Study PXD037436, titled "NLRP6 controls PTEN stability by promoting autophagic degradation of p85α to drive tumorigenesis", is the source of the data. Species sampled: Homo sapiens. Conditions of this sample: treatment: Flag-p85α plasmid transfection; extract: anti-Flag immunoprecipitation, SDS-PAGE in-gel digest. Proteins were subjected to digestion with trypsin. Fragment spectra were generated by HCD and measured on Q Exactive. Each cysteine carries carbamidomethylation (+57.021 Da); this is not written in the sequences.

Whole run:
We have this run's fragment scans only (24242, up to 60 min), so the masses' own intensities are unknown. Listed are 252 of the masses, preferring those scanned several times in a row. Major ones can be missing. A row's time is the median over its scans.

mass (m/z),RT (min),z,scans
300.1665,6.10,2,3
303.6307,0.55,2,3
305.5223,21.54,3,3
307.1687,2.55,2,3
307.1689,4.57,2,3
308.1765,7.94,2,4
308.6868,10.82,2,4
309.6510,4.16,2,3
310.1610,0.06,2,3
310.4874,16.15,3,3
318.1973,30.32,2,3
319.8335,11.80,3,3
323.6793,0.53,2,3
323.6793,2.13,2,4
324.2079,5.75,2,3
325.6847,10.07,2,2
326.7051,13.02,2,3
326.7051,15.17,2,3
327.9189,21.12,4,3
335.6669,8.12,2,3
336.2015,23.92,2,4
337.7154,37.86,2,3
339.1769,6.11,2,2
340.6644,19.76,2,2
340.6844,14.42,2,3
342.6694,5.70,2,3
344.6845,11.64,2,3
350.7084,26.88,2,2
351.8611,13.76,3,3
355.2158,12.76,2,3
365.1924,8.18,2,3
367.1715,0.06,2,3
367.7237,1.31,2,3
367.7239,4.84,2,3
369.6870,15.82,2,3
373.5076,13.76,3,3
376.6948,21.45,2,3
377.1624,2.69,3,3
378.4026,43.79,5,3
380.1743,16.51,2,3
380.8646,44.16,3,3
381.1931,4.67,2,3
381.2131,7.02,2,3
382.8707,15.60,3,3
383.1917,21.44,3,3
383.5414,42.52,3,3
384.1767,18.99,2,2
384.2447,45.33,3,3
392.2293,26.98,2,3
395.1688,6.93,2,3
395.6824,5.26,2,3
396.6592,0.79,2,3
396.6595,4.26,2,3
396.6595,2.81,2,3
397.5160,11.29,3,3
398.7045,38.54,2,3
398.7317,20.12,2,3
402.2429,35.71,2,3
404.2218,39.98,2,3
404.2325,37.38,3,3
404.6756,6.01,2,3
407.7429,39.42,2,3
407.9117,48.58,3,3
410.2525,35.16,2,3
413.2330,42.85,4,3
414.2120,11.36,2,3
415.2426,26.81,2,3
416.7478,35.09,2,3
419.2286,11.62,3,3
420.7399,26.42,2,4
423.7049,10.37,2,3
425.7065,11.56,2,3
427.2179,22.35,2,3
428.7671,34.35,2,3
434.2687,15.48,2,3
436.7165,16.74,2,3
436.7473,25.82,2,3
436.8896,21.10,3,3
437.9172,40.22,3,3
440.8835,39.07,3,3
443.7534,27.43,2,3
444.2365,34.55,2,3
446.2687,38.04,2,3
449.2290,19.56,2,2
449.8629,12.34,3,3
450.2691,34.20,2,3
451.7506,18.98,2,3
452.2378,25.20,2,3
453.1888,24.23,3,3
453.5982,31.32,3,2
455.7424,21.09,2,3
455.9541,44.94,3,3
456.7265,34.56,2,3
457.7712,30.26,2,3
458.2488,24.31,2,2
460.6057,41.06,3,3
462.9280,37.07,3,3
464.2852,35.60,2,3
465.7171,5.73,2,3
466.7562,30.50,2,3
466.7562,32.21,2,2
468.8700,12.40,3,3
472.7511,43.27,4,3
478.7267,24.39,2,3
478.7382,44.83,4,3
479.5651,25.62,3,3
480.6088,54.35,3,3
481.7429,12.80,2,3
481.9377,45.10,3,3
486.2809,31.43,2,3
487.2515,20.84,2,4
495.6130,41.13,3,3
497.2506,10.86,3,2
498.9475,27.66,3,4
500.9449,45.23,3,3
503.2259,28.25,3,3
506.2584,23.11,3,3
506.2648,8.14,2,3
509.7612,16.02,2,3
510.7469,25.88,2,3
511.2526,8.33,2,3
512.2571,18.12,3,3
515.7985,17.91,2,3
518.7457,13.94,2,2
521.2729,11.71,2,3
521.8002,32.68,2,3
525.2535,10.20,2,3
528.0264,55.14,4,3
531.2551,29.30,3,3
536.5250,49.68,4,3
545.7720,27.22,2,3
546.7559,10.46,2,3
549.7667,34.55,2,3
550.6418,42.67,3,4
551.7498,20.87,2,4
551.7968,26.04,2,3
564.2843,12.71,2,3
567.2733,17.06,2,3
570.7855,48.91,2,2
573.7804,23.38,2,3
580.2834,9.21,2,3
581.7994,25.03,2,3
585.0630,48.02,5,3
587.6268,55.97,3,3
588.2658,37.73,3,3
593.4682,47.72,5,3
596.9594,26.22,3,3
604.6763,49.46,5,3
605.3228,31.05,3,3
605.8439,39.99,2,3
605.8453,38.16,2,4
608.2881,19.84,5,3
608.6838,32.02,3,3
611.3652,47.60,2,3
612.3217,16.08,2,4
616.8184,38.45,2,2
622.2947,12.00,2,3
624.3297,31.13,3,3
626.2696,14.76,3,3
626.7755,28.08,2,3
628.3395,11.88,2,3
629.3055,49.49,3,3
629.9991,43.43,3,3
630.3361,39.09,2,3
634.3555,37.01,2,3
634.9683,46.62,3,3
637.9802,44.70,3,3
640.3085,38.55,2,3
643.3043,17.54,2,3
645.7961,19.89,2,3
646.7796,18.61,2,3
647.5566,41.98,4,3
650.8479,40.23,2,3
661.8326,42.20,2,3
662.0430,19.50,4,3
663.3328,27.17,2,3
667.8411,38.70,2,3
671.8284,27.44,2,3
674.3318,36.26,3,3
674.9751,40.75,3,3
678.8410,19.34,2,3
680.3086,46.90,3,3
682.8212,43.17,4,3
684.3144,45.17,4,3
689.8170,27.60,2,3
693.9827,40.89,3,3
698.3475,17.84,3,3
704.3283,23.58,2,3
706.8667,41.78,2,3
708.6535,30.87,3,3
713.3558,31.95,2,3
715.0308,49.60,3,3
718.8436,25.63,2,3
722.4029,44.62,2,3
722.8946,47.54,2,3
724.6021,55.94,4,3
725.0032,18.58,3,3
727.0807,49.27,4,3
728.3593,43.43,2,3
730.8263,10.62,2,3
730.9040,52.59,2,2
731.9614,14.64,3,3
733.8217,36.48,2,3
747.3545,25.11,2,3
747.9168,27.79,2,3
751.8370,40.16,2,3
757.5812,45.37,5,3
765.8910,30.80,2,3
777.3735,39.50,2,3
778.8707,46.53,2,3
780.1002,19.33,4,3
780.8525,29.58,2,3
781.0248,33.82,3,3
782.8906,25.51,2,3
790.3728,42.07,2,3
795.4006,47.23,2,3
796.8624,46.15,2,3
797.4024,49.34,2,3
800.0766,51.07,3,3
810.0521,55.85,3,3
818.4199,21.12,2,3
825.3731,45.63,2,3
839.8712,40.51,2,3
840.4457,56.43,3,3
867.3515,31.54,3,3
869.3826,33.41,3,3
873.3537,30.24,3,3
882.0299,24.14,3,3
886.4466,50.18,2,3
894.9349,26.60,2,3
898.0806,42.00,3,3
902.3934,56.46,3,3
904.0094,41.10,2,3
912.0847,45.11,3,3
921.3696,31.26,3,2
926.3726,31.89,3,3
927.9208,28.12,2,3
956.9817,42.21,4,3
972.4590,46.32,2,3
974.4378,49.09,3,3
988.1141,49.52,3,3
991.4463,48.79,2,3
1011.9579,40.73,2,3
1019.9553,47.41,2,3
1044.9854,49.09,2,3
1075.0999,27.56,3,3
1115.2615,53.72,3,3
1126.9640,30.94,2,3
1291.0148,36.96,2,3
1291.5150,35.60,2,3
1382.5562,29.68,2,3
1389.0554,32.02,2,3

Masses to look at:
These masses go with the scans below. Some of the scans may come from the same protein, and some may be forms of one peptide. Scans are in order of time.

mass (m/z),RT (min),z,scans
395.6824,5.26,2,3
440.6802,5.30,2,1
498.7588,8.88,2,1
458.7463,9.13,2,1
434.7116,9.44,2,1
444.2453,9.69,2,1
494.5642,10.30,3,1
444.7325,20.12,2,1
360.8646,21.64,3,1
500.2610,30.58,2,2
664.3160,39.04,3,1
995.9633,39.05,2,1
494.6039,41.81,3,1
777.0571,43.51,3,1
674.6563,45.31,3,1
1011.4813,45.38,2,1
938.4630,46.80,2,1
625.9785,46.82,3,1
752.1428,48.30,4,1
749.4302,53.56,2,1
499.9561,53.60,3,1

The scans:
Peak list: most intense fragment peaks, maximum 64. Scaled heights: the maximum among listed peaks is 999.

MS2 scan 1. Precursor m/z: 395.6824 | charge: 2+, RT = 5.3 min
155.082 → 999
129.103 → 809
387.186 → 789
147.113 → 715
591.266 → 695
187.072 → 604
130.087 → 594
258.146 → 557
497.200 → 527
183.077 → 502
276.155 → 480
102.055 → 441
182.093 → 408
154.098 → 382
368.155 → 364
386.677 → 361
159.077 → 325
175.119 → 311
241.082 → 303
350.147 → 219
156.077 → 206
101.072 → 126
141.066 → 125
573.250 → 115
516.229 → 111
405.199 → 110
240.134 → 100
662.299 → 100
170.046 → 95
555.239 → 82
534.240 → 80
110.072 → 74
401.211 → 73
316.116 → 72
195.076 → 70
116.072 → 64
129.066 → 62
Top candidate: QAGEEEK
Match probability: 99%
Protein: ATP-binding cassette sub-family F member 1 (ABCF1, Q8NE71)
Annotated peaks: 101.072 a1, 102.055 imm E, 129.066 internal AG, 129.103 y1-H2O, 130.087 y1-NH3, 147.113 y1, 159.077 internal GE-CO, 182.093 b2-H2O, 183.077 b2-NH3, 187.072 internal GE, 258.146 y2-H2O, 276.155 y2, 316.116 internal GEE, 368.155 b4-H2O, 386.677 prec-H2O++, 387.186 y3-H2O, 405.199 y3, 497.200 b5-H2O, 516.229 y4-H2O, 534.240 y4, 573.250 y5-H2O, 591.266 y5, 662.299 y6

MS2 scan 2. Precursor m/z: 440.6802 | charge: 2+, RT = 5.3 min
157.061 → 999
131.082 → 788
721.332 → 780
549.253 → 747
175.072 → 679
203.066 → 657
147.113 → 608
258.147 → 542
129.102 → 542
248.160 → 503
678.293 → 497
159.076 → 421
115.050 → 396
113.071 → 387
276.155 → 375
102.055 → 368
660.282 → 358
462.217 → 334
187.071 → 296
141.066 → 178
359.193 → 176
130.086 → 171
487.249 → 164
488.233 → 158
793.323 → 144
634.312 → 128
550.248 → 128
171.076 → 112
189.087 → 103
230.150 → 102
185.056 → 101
Top candidate: SDESGEEK
Match probability: 99%
Protein: La-related protein 1 (LARP1, Q6PKG0)
Annotated peaks: 102.055 imm E, 129.102 y1-H2O, 130.086 y1-NH3, 147.113 y1, 159.076 internal GE-CO, 175.072 a2, 185.056 b2-H2O, 187.071 internal GE, 203.066 b2, 258.147 y2-H2O, 276.155 y2, 462.217 y4, 549.253 y5, 660.282 y6-H2O, 678.293 y6, 793.323 y7

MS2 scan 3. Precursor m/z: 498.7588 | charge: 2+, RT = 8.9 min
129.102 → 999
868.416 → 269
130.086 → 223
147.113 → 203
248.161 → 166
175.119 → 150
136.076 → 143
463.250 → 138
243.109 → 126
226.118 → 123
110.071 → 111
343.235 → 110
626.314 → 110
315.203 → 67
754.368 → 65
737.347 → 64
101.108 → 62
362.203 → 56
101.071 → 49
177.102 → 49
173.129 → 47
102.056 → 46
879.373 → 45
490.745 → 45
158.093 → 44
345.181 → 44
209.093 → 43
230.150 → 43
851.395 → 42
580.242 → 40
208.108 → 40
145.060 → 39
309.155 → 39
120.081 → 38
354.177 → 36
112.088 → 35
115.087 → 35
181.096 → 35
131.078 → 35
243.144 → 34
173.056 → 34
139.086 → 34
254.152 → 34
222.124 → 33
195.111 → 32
Top candidate: KNQYTNTK
Match probability: 99%
Protein: RNA-binding protein 27 (RBM27, Q9P2N5)
Annotated peaks: 101.071 imm Q, 101.108 a1, 129.102 y1-H2O, 130.086 y1-NH3, 136.076 imm Y, 147.113 y1, 226.118 b2-NH3, 230.150 y2-H2O, 243.109 internal NQ, 243.144 b2, 248.161 y2, 309.155 b5-H2O++, 345.181 y3-NH3, 354.177 b3-NH3, 362.203 y3, 463.250 y4, 626.314 y5, 737.347 y6-NH3, 754.368 y6, 851.395 y7-NH3, 868.416 y7

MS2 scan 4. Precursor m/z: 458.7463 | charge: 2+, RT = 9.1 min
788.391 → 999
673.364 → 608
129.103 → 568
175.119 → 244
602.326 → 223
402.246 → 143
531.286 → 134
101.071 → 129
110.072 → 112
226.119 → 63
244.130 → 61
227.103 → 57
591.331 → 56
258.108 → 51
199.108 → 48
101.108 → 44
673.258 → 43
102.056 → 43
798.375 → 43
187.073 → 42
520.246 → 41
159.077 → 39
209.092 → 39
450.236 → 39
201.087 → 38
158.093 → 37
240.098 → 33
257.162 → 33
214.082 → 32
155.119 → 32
Top candidate: KDAAEQVR
Match probability: 99%
Protein: Ataxin-2 (ATXN2, Q99700)
Annotated peaks: 101.071 imm Q, 101.108 a1, 102.056 imm E, 158.093 y1-NH3, 159.077 internal DA-CO, 175.119 y1, 187.073 internal DA, 201.087 internal AE, 226.119 b2-H2O, 227.103 b2-NH3, 240.098 internal EQ-H2O, 244.130 b2, 257.162 y2-NH3, 258.108 internal EQ, 402.246 y3, 450.236 prec-NH3++, 531.286 y4, 602.326 y5, 673.364 y6, 788.391 y7

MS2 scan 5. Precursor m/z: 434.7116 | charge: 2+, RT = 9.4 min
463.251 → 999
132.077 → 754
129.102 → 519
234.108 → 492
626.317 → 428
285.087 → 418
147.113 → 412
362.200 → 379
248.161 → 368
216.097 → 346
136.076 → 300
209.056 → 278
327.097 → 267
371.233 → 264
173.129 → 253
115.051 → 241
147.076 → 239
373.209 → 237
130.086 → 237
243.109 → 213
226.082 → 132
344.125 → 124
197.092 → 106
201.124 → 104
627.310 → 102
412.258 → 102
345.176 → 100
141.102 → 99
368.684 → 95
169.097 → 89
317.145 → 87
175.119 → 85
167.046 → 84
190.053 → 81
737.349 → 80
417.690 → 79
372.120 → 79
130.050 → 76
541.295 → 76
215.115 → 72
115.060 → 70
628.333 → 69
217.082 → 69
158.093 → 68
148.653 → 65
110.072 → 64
Relative to scan 3, the neutral mass is about 128.09 Da lighter. The peaks in common include scan 3's y1, y2, y3, y4 and y5.
Top candidate: NQYTNTK
Match probability: 99%
Protein: RNA-binding protein 27 (RBM27, Q9P2N5)
Annotated peaks: 129.102 y1-H2O, 130.086 y1-NH3, 136.076 imm Y, 147.113 y1, 215.115 a2, 226.082 b2-NH3, 243.109 b2, 248.161 y2, 317.145 internal TNT, 345.176 y3-NH3, 362.200 y3, 368.684 y6-H2O++, 463.251 y4, 626.317 y5, 737.349 y6-NH3

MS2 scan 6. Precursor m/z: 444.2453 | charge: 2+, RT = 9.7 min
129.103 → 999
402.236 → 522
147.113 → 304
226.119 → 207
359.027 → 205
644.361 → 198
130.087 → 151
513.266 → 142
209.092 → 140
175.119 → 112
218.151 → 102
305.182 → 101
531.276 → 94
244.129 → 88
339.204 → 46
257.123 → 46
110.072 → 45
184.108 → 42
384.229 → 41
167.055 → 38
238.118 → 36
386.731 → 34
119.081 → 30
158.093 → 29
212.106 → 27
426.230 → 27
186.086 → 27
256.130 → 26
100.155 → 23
Top candidate: DKIEPSAK
Match probability: 99%
Protein: Ataxin-2 (ATXN2, Q99700)
Annotated peaks: 129.103 y1-H2O, 130.087 y1-NH3, 147.113 y1, 218.151 y2, 226.119 b2-H2O, 238.118 internal PSA-H2O, 244.129 b2, 256.130 internal PSA, 305.182 y3, 339.204 b3-H2O, 384.229 y4-H2O, 386.731 y7++, 402.236 y4, 513.266 y5-H2O, 531.276 y5, 644.361 y6

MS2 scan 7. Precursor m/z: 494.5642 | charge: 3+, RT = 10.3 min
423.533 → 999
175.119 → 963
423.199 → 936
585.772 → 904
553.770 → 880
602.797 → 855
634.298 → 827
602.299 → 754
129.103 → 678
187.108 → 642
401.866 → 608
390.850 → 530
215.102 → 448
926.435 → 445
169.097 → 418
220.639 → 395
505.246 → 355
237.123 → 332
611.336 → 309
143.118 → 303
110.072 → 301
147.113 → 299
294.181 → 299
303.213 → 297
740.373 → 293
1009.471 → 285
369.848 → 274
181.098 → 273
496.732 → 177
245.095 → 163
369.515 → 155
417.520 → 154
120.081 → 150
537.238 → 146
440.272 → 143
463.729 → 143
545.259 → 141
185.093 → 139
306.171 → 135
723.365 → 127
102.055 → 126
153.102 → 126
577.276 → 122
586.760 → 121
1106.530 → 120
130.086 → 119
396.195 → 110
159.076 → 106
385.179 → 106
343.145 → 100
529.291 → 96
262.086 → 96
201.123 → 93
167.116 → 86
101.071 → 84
Top candidate: VDPPM[Oxidation]GEEGNHKR
Match probability: 99%
Protein: La-related protein 1 (LARP1, Q6PKG0)
Annotated peaks: 102.055 imm E, 110.072 imm H, 175.119 y1, 187.108 a2, 215.102 b2, 220.639 y3++, 303.213 y2, 306.171 y5++, 390.850 y10+++, 423.199 y11+++, 423.533 y11+++ M+1, 440.272 y3, 463.729 y8++, 505.246 y9-CH4SO++, 537.238 y9++, 553.770 y10-CH4SO++, 585.772 y10++, 602.299 y11-CH4SO++, 602.797 y11-CH4SO++ M+1, 611.336 y5, 634.298 y11++, 723.365 y6-NH3, 740.373 y6, 926.435 y8, 1106.530 y10-CH4SO

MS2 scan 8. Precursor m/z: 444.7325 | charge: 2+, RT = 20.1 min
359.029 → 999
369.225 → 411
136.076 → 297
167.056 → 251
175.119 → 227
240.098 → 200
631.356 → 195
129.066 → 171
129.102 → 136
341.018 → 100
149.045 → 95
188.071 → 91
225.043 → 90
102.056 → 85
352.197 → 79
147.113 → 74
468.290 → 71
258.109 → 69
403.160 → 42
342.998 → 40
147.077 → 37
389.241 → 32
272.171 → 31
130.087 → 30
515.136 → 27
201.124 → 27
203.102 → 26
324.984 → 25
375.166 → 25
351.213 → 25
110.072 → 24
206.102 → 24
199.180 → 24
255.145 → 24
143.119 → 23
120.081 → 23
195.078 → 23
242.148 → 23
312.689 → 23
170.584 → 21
Top candidate: EQYVPPR
Match probability: 99%
Protein: La-related protein 4 (LARP4, Q71RC2)
Annotated peaks: 102.056 a1, 136.076 imm Y, 175.119 y1, 240.098 b2-H2O, 255.145 y2-NH3, 258.109 b2, 272.171 y2, 351.213 y3-H2O, 352.197 y3-NH3, 369.225 y3, 403.160 b3-H2O, 468.290 y4, 631.356 y5

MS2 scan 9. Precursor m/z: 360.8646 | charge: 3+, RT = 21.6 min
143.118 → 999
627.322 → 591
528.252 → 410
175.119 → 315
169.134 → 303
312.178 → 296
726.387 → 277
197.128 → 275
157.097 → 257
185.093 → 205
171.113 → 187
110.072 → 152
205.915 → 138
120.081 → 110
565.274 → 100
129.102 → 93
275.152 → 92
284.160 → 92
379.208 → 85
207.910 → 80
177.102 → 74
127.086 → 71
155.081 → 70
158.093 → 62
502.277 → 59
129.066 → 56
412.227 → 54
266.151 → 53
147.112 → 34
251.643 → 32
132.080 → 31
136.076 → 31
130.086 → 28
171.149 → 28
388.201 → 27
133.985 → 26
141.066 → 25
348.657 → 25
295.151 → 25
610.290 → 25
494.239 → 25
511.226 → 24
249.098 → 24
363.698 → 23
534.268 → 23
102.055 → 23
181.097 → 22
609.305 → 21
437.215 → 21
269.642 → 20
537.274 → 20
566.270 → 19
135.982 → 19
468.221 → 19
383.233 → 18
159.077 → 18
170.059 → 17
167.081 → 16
Top candidate: GISPVVSEHR
Match probability: 99%
Protein: Ataxin-2 (ATXN2, Q99700)
Annotated peaks: 102.055 imm E, 110.072 imm H, 143.118 a2, 157.097 internal SP-CO, 158.093 y1-NH3, 167.081 internal SP-H2O, 169.134 internal PV-CO, 171.113 b2, 175.119 y1, 185.093 internal SP, 197.128 internal PV, 266.151 internal SPV-H2O, 275.152 y7+++, 284.160 internal SPV, 295.151 y2-NH3, 312.178 y2, 363.698 y6++, 412.227 y7++, 511.226 y4-NH3, 528.252 y4, 609.305 y5-H2O, 610.290 y5-NH3, 627.322 y5, 726.387 y6

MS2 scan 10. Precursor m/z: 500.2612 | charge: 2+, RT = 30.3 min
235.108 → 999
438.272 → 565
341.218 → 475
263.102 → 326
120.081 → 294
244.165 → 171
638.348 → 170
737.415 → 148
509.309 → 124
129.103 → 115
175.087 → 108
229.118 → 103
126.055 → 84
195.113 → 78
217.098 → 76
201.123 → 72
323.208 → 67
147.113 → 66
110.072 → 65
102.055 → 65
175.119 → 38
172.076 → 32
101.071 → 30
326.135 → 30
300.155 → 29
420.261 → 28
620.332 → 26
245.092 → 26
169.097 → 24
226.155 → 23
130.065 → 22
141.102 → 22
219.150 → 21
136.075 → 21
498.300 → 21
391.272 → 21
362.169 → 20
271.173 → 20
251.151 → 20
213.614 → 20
Top candidate: DFVEAPPPK
Match probability: 99%
Protein: La-related protein 1 (LARP1, Q6PKG0)
Annotated peaks: 102.055 imm E, 120.081 imm F, 129.103 y1-H2O, 141.102 internal AP-CO, 147.113 y1, 169.097 internal AP, 195.113 internal PP, 201.123 internal VE-CO, 226.155 y2-H2O, 229.118 internal VE, 235.108 a2, 244.165 y2, 245.092 b2-H2O, 263.102 b2, 300.155 internal VEA, 323.208 y3-H2O, 341.218 y3, 362.169 b3, 420.261 y4-H2O, 438.272 y4, 509.309 y5, 638.348 y6, 737.415 y7

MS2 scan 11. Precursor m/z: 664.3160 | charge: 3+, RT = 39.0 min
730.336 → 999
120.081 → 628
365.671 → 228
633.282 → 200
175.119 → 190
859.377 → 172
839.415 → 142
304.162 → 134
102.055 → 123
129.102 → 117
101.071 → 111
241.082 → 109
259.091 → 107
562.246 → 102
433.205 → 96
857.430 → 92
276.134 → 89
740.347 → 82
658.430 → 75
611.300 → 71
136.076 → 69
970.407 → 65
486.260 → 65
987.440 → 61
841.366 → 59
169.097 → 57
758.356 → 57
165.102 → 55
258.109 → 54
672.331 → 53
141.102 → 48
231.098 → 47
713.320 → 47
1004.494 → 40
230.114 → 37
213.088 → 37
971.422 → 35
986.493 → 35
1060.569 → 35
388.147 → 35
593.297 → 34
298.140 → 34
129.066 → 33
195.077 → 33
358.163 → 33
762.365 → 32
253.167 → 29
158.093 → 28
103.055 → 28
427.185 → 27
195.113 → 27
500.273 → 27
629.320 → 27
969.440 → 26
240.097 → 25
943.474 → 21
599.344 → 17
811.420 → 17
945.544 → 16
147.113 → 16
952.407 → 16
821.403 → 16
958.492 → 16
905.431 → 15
Top candidate: EEIKEEVFQEPAEEER
Match probability: 99%
Protein: RNA-binding protein 27 (RBM27, Q9P2N5)
Annotated peaks: 101.071 imm Q, 102.055 a1, 120.081 imm F, 141.102 internal PA-CO, 158.093 y1-NH3, 169.097 internal PA, 175.119 y1, 230.114 internal QE-CO, 231.098 a2, 240.097 internal QE-H2O, 241.082 b2-H2O, 258.109 internal QE, 259.091 b2, 276.134 internal FQ, 298.140 internal EPA, 304.162 y2, 358.163 internal EEV, 365.671 y6++, 427.185 internal EPAE, 433.205 y3, 500.273 b4, 562.246 y4, 611.300 b5-H2O, 629.320 b5, 633.282 y5, 730.336 y6, 740.347 b6-H2O, 758.356 b6, 839.415 b7-H2O, 841.366 y7-H2O, 857.430 b7, 859.377 y7, 970.407 y8-NH3, 987.440 y8, 1004.494 b8

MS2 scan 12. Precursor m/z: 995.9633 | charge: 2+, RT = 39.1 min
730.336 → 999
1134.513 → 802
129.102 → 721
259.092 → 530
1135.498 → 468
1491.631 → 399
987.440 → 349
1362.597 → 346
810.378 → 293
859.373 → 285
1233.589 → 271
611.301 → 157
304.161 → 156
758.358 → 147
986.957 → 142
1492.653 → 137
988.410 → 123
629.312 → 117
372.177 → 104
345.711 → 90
The same neutral mass as scan 11, in a different charge state and at about the same time. Shared peaks include that scan's b2, b5, b6, y2, y6, y7 and y8.
Top candidate: EEIKEEVFQEPAEEER
Match probability: 99%
Protein: RNA-binding protein 27 (RBM27, Q9P2N5)
Annotated peaks: 259.092 b2, 304.161 y2, 372.177 b3, 611.301 b5-H2O, 629.312 b5, 730.336 y6, 758.358 b6, 810.378 y13++, 859.373 y7, 986.957 prec-H2O++, 987.440 y8, 1134.513 y9, 1233.589 y10, 1362.597 y11, 1491.631 y12

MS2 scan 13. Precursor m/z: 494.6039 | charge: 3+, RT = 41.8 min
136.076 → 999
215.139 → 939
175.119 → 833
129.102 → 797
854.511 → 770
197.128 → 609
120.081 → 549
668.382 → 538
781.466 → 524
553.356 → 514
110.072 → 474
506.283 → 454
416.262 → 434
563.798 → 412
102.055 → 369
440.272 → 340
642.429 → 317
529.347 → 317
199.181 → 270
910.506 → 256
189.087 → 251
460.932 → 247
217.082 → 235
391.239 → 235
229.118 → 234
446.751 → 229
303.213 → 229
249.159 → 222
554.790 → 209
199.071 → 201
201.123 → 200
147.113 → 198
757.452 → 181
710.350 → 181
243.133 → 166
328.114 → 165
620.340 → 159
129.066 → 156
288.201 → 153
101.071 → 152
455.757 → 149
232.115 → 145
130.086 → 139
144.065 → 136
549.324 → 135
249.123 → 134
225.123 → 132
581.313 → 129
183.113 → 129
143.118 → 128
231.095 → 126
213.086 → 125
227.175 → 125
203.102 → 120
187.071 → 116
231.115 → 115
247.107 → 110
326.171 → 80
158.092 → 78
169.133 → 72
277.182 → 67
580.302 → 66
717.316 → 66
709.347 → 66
Top candidate: ELLDTELDLHKR
Match probability: 99%
Protein: RNA-binding protein 27 (RBM27, Q9P2N5)
Annotated peaks: 102.055 a1, 110.072 imm H, 158.092 y1-NH3, 175.119 y1, 189.087 internal DT-CO, 199.071 internal DT-H2O, 199.181 internal LL-CO, 201.123 internal LD-CO, 203.102 internal TE-CO, 213.086 internal TE-H2O, 215.139 a2, 217.082 internal DT, 225.123 b2-H2O, 227.175 internal LL, 229.118 internal LD, 231.095 internal TE, 243.133 b2, 277.182 y4++, 303.213 y2, 391.239 y6++, 440.272 y3, 446.751 y7-H2O++, 455.757 y7++, 506.283 y8++, 553.356 y4, 554.790 y9-H2O++, 563.798 y9++, 620.340 y10++, 668.382 y5, 781.466 y6, 910.506 y7

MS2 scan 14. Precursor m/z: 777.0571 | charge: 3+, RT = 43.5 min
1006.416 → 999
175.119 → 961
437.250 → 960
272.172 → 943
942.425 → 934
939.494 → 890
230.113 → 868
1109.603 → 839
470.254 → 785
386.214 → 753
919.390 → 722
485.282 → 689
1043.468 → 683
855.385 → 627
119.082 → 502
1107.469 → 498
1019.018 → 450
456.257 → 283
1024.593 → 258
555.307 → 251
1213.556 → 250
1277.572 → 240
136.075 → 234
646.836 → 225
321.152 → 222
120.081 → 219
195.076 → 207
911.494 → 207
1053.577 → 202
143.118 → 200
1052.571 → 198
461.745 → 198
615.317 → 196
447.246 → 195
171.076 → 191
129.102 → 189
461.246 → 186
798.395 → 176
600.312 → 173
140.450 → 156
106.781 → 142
Top candidate: TQTQRPNLIGLTSGDM[Oxidation]DVNPR
Match probability: 99%
Protein: RNA-binding protein 27 (RBM27, Q9P2N5)
Annotated peaks: 175.119 y1, 230.113 b2, 272.172 y2, 386.214 y3, 461.246 b8-H2O++, 461.745 b8-NH3++, 470.254 b8++, 485.282 y4, 555.307 b10++, 600.312 y5, 615.317 b5, 919.390 y8, 939.494 b8, 942.425 y9-CH4SO, 1006.416 y9, 1024.593 a9, 1043.468 y10-CH4SO, 1052.571 b9, 1053.577 b9 M+1, 1107.469 y10, 1109.603 b10, 1277.572 y12

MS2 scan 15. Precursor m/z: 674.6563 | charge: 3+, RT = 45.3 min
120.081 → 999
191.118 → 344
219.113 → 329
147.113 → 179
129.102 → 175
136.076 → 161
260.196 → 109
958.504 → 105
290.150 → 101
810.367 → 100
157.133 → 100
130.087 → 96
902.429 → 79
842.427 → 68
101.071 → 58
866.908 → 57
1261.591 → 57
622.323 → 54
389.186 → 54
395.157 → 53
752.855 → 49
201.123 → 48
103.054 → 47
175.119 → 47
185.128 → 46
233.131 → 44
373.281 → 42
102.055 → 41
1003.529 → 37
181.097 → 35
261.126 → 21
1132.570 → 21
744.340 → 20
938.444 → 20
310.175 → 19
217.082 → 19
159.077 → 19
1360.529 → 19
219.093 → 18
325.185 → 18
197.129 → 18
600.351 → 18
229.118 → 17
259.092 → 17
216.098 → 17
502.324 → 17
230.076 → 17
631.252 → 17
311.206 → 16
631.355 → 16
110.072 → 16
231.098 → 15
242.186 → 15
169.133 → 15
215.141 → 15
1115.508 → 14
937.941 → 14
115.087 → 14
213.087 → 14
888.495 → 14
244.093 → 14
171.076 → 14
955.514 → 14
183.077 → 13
Top candidate: FAALDNEEEDKEEEIIK
Match probability: 99%
Protein: ATP-binding cassette sub-family F member 1 (ABCF1, Q8NE71)
Annotated peaks: 102.055 imm E, 120.081 imm F, 129.102 y1-H2O, 130.087 y1-NH3, 147.113 y1, 157.133 internal AL-CO, 185.128 internal AL, 191.118 a2, 201.123 internal LD-CO, 216.098 internal NE-CO, 219.113 b2, 229.118 internal LD, 230.076 internal DN, 231.098 internal EE-CO, 242.186 y2-H2O, 244.093 internal NE, 259.092 internal EE, 260.196 y2, 290.150 b3, 373.281 y3, 502.324 y4, 744.340 y12-NH3++, 752.855 y12++, 810.367 y13++, 866.908 y14++, 888.495 y7, 902.429 y15++, 937.941 y16++, 938.444 y16++ M+1, 1003.529 y8, 1132.570 y9

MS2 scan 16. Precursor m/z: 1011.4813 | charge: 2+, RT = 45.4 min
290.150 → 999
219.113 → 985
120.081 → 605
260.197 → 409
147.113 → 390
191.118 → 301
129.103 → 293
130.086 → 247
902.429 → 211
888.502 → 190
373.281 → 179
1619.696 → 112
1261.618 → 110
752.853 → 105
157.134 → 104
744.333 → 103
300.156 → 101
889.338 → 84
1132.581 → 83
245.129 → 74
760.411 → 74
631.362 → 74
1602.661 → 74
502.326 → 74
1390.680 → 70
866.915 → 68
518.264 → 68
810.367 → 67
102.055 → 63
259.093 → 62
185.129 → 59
Same neutral mass as scan 15, at another charge and at about the same time. Recurring here: that scan's y3, y4, y7, y9, y12++, y13++, y14++ and y15++.
Top candidate: FAALDNEEEDKEEEIIK
Match probability: 99%
Protein: ATP-binding cassette sub-family F member 1 (ABCF1, Q8NE71)
Annotated peaks: 102.055 imm E, 120.081 imm F, 129.103 y1-H2O, 130.086 y1-NH3, 147.113 y1, 157.134 internal AL-CO, 185.129 internal AL, 191.118 a2, 219.113 b2, 259.093 internal EE, 260.197 y2, 290.150 b3, 300.156 internal ALD, 373.281 y3, 502.326 y4, 518.264 b5, 631.362 y5, 752.853 y12++, 760.411 y6, 810.367 y13++, 866.915 y14++, 888.502 y7, 902.429 y15++, 1132.581 y9, 1261.618 y10, 1390.680 y11

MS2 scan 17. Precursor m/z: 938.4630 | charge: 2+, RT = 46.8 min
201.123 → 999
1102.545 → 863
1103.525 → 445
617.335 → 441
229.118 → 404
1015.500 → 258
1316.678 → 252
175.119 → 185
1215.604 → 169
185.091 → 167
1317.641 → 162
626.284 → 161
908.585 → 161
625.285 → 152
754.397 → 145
Top candidate: DIETTTISNFHTQVNR
Match probability: 99%
Protein: Lysine-specific demethylase 9 (RSBN1, Q5VWQ0)
Annotated peaks: 175.119 y1, 201.123 a2, 229.118 b2, 617.335 y5, 754.397 y6, 1015.500 y8, 1102.545 y9, 1215.604 y10, 1316.678 y11

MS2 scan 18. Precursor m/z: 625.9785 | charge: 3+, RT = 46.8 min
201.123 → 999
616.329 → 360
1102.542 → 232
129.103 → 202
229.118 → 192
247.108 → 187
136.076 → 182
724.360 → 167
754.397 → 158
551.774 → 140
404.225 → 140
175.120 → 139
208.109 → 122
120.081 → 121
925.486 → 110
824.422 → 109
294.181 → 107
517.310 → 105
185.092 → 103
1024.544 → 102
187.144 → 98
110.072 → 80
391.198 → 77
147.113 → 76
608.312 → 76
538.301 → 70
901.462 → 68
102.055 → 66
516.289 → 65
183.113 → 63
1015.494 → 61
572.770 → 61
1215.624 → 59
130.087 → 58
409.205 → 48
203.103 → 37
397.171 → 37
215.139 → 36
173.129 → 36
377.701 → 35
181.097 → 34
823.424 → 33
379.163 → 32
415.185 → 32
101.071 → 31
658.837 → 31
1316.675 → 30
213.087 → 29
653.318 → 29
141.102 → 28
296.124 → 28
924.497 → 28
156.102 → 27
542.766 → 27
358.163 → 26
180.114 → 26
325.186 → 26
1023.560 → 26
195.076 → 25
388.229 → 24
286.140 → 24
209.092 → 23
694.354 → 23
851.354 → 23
Same neutral mass as scan 17, in a different charge state and at about the same time. Shared peaks include that scan's b2, y1, y6, y8, y9, y10 and y11.
Top candidate: DIETTTISNFHTQVNR
Match probability: 99%
Protein: Lysine-specific demethylase 9 (RSBN1, Q5VWQ0)
Annotated peaks: 101.071 imm Q, 102.055 imm E, 110.072 imm H, 120.081 imm F, 175.120 y1, 185.092 internal TT-H2O, 187.144 internal TI-CO, 201.123 a2, 203.103 internal TT, 215.139 internal TI, 229.118 b2, 358.163 b3, 377.701 y6++, 388.229 y3, 516.289 y4, 542.766 y9-H2O++, 551.774 y9++, 608.312 y10++, 658.837 y11++, 754.397 y6, 824.422 y14++, 901.462 y7, 1015.494 y8, 1102.542 y9, 1215.624 y10, 1316.675 y11

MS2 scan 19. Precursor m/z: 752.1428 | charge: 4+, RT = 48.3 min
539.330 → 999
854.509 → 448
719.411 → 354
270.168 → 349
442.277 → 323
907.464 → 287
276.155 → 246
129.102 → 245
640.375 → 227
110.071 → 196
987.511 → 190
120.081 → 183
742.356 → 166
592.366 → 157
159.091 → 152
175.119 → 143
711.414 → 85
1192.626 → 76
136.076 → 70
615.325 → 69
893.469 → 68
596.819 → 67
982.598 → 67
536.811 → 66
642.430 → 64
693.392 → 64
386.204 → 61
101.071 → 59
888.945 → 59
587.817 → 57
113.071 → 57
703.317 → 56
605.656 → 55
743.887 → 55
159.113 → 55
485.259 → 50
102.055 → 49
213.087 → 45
Top candidate: VSAGR[Dimethyl]GSISSGLEFVSHNPPSEAATPPVAR
Match probability: 35%
Lower-ranked matches: something else, probability 65%
Protein: Ataxin-2 (ATXN2, Q99700), if the peptide is right
Annotated peaks: 102.055 imm E, 110.071 imm H, 120.081 imm F, 159.113 a2, 175.119 y1, 270.168 y5++, 442.277 y4, 485.259 b11-H2O++, 539.330 y5, 587.817 y12-H2O++, 596.819 y12++, 615.325 b13++, 640.375 y6, 693.392 y7-H2O, 711.414 y7, 888.945 y17++, 893.469 y9-H2O, 907.464 b18++, 987.511 b11, 1192.626 y12

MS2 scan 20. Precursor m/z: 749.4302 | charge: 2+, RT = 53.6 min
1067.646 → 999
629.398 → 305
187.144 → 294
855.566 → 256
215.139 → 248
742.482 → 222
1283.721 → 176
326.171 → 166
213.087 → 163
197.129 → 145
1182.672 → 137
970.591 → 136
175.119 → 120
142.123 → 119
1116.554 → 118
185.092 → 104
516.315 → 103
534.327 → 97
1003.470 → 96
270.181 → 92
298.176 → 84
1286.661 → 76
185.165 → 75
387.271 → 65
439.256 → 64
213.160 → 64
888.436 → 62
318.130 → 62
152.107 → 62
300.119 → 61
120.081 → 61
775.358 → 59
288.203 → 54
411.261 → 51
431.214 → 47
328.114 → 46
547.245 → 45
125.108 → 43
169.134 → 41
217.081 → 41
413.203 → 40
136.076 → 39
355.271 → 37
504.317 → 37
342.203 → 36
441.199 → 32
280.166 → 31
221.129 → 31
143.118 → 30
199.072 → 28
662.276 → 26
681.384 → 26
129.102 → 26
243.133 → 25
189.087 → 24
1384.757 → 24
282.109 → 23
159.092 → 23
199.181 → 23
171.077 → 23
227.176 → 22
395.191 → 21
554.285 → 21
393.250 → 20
Top candidate: LTTDPDLILEVLR
Match probability: 99%
Protein: La-related protein 4 (LARP4, Q71RC2)
Annotated peaks: 175.119 y1, 185.092 internal DP-CO, 187.144 a2, 189.087 internal TD-CO, 197.129 b2-H2O, 199.072 internal TD-H2O, 199.181 internal LI-CO, 213.087 internal DP, 215.139 b2, 217.081 internal TD, 227.176 internal LI, 243.133 internal LE, 288.203 y2, 298.176 b3-H2O, 300.119 internal TTD-H2O, 318.130 internal TTD, 326.171 internal PDL, 328.114 internal DPD, 342.203 internal DLI, 387.271 y3, 413.203 b4-H2O, 431.214 b4, 439.256 internal PDLI, 441.199 internal DPDL, 516.315 y4, 534.327 y9++, 629.398 y5, 681.384 internal PDLILE, 742.482 y6, 855.566 y7, 970.591 y8, 1067.646 y9, 1182.672 y10, 1283.721 y11, 1384.757 y12
Looks chimeric with: LVGILDILDEENR, 2+, precursor 749.91. Ions: 213.160 b2, 270.181 b3, 547.245 y4, 662.276 y5, 775.358 y6, 888.436 y7, 1003.470 y8, 1116.554 y9, 1286.661 y11

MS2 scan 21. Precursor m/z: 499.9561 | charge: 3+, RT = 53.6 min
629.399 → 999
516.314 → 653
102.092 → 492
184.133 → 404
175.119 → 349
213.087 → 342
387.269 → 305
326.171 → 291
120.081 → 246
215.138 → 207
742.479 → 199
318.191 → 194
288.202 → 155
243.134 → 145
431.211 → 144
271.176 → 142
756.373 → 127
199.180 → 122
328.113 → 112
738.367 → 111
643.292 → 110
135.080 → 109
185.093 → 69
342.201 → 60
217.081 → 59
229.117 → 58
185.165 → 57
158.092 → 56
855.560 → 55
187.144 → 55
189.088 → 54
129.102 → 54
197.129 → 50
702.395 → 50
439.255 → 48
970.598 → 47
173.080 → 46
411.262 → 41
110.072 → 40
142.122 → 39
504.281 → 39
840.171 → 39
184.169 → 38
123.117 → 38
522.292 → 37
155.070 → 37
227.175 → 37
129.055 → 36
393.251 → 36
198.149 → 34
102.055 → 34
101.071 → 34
Same neutral mass as scan 20, in a different charge state and at about the same time. The peaks in common include scan 20's y1, y2, y3, y4, y5, y6, y7 and y8.
Top candidate: LTTDPDLILEVLR
Match probability: 99%
Protein: La-related protein 4 (LARP4, Q71RC2)
Annotated peaks: 102.055 imm E, 158.092 y1-NH3, 175.119 y1, 185.093 internal DP-CO, 187.144 a2, 189.088 internal TD-CO, 197.129 b2-H2O, 199.180 internal LI-CO, 213.087 internal DP, 215.138 b2, 217.081 internal TD, 227.175 internal LI, 229.117 internal DL, 243.134 internal LE, 271.176 y2-NH3, 288.202 y2, 326.171 internal PDL, 328.113 internal DPD, 342.201 internal DLI, 387.269 y3, 431.211 b4, 439.255 internal PDLI, 516.314 y4, 629.399 y5, 643.292 b6, 738.367 b7-H2O, 742.479 y6, 756.373 b7, 855.560 y7, 970.598 y8

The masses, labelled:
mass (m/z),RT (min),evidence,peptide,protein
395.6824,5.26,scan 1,QAGEEEK,ABCF1
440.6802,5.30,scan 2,SDESGEEK,LARP1
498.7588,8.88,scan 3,KNQYTNTK,RBM27
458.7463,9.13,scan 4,KDAAEQVR,ATXN2
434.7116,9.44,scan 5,NQYTNTK,RBM27
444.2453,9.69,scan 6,DKIEPSAK,ATXN2
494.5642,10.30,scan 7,VDPPM[Oxidation]GEEGNHKR,LARP1
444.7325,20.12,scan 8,EQYVPPR,LARP4
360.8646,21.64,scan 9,GISPVVSEHR,ATXN2
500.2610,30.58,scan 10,DFVEAPPPK,LARP1
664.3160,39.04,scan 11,EEIKEEVFQEPAEEER,RBM27
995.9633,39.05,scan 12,EEIKEEVFQEPAEEER,RBM27
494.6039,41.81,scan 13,ELLDTELDLHKR,RBM27
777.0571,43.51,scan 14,TQTQRPNLIGLTSGDM[Oxidation]DVNPR,RBM27
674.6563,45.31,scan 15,FAALDNEEEDKEEEIIK,ABCF1
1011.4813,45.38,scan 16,FAALDNEEEDKEEEIIK,ABCF1
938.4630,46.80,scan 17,DIETTTISNFHTQVNR,RSBN1
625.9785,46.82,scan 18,DIETTTISNFHTQVNR,RSBN1
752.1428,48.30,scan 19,VSAGR[Dimethyl]GSISSGLEFVSHNPPSEAATPPVAR (only a guess),"ATXN2, if the peptide is right"
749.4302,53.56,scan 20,LTTDPDLILEVLR,LARP4
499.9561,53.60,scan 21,LTTDPDLILEVLR,LARP4

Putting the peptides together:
- Scans 1, 15 and 16: 2 peptides of ATP-binding cassette sub-family F member 1 (ABCF1, Q8NE71). These scans cover residues 51-57 and 193-209 of its 845 residues.
- Scans 2, 7 and 10: 3 peptides of La-related protein 1 (LARP1, Q6PKG0). These scans cover residues 115-123, 225-232 and 1026-1038 of its 1096 residues.
- Scans 3, 5, 11, 12, 13 and 14: 5 peptides of RNA-binding protein 27 (RBM27, Q9P2N5). These scans cover residues 96-111, 511-531, 594-601 and 901-912 of its 1060 residues.
- Scans 4, 6 and 9: 3 peptides of Ataxin-2 (ATXN2, Q99700). These scans cover residues 782-791, 834-841 and 903-910 of its 1313 residues. Scan 19 may belong here too.
- Scans 8, 20 and 21: 2 peptides of La-related protein 4 (LARP4, Q71RC2). These scans cover residues 166-178 and 715-721 of its 724 residues.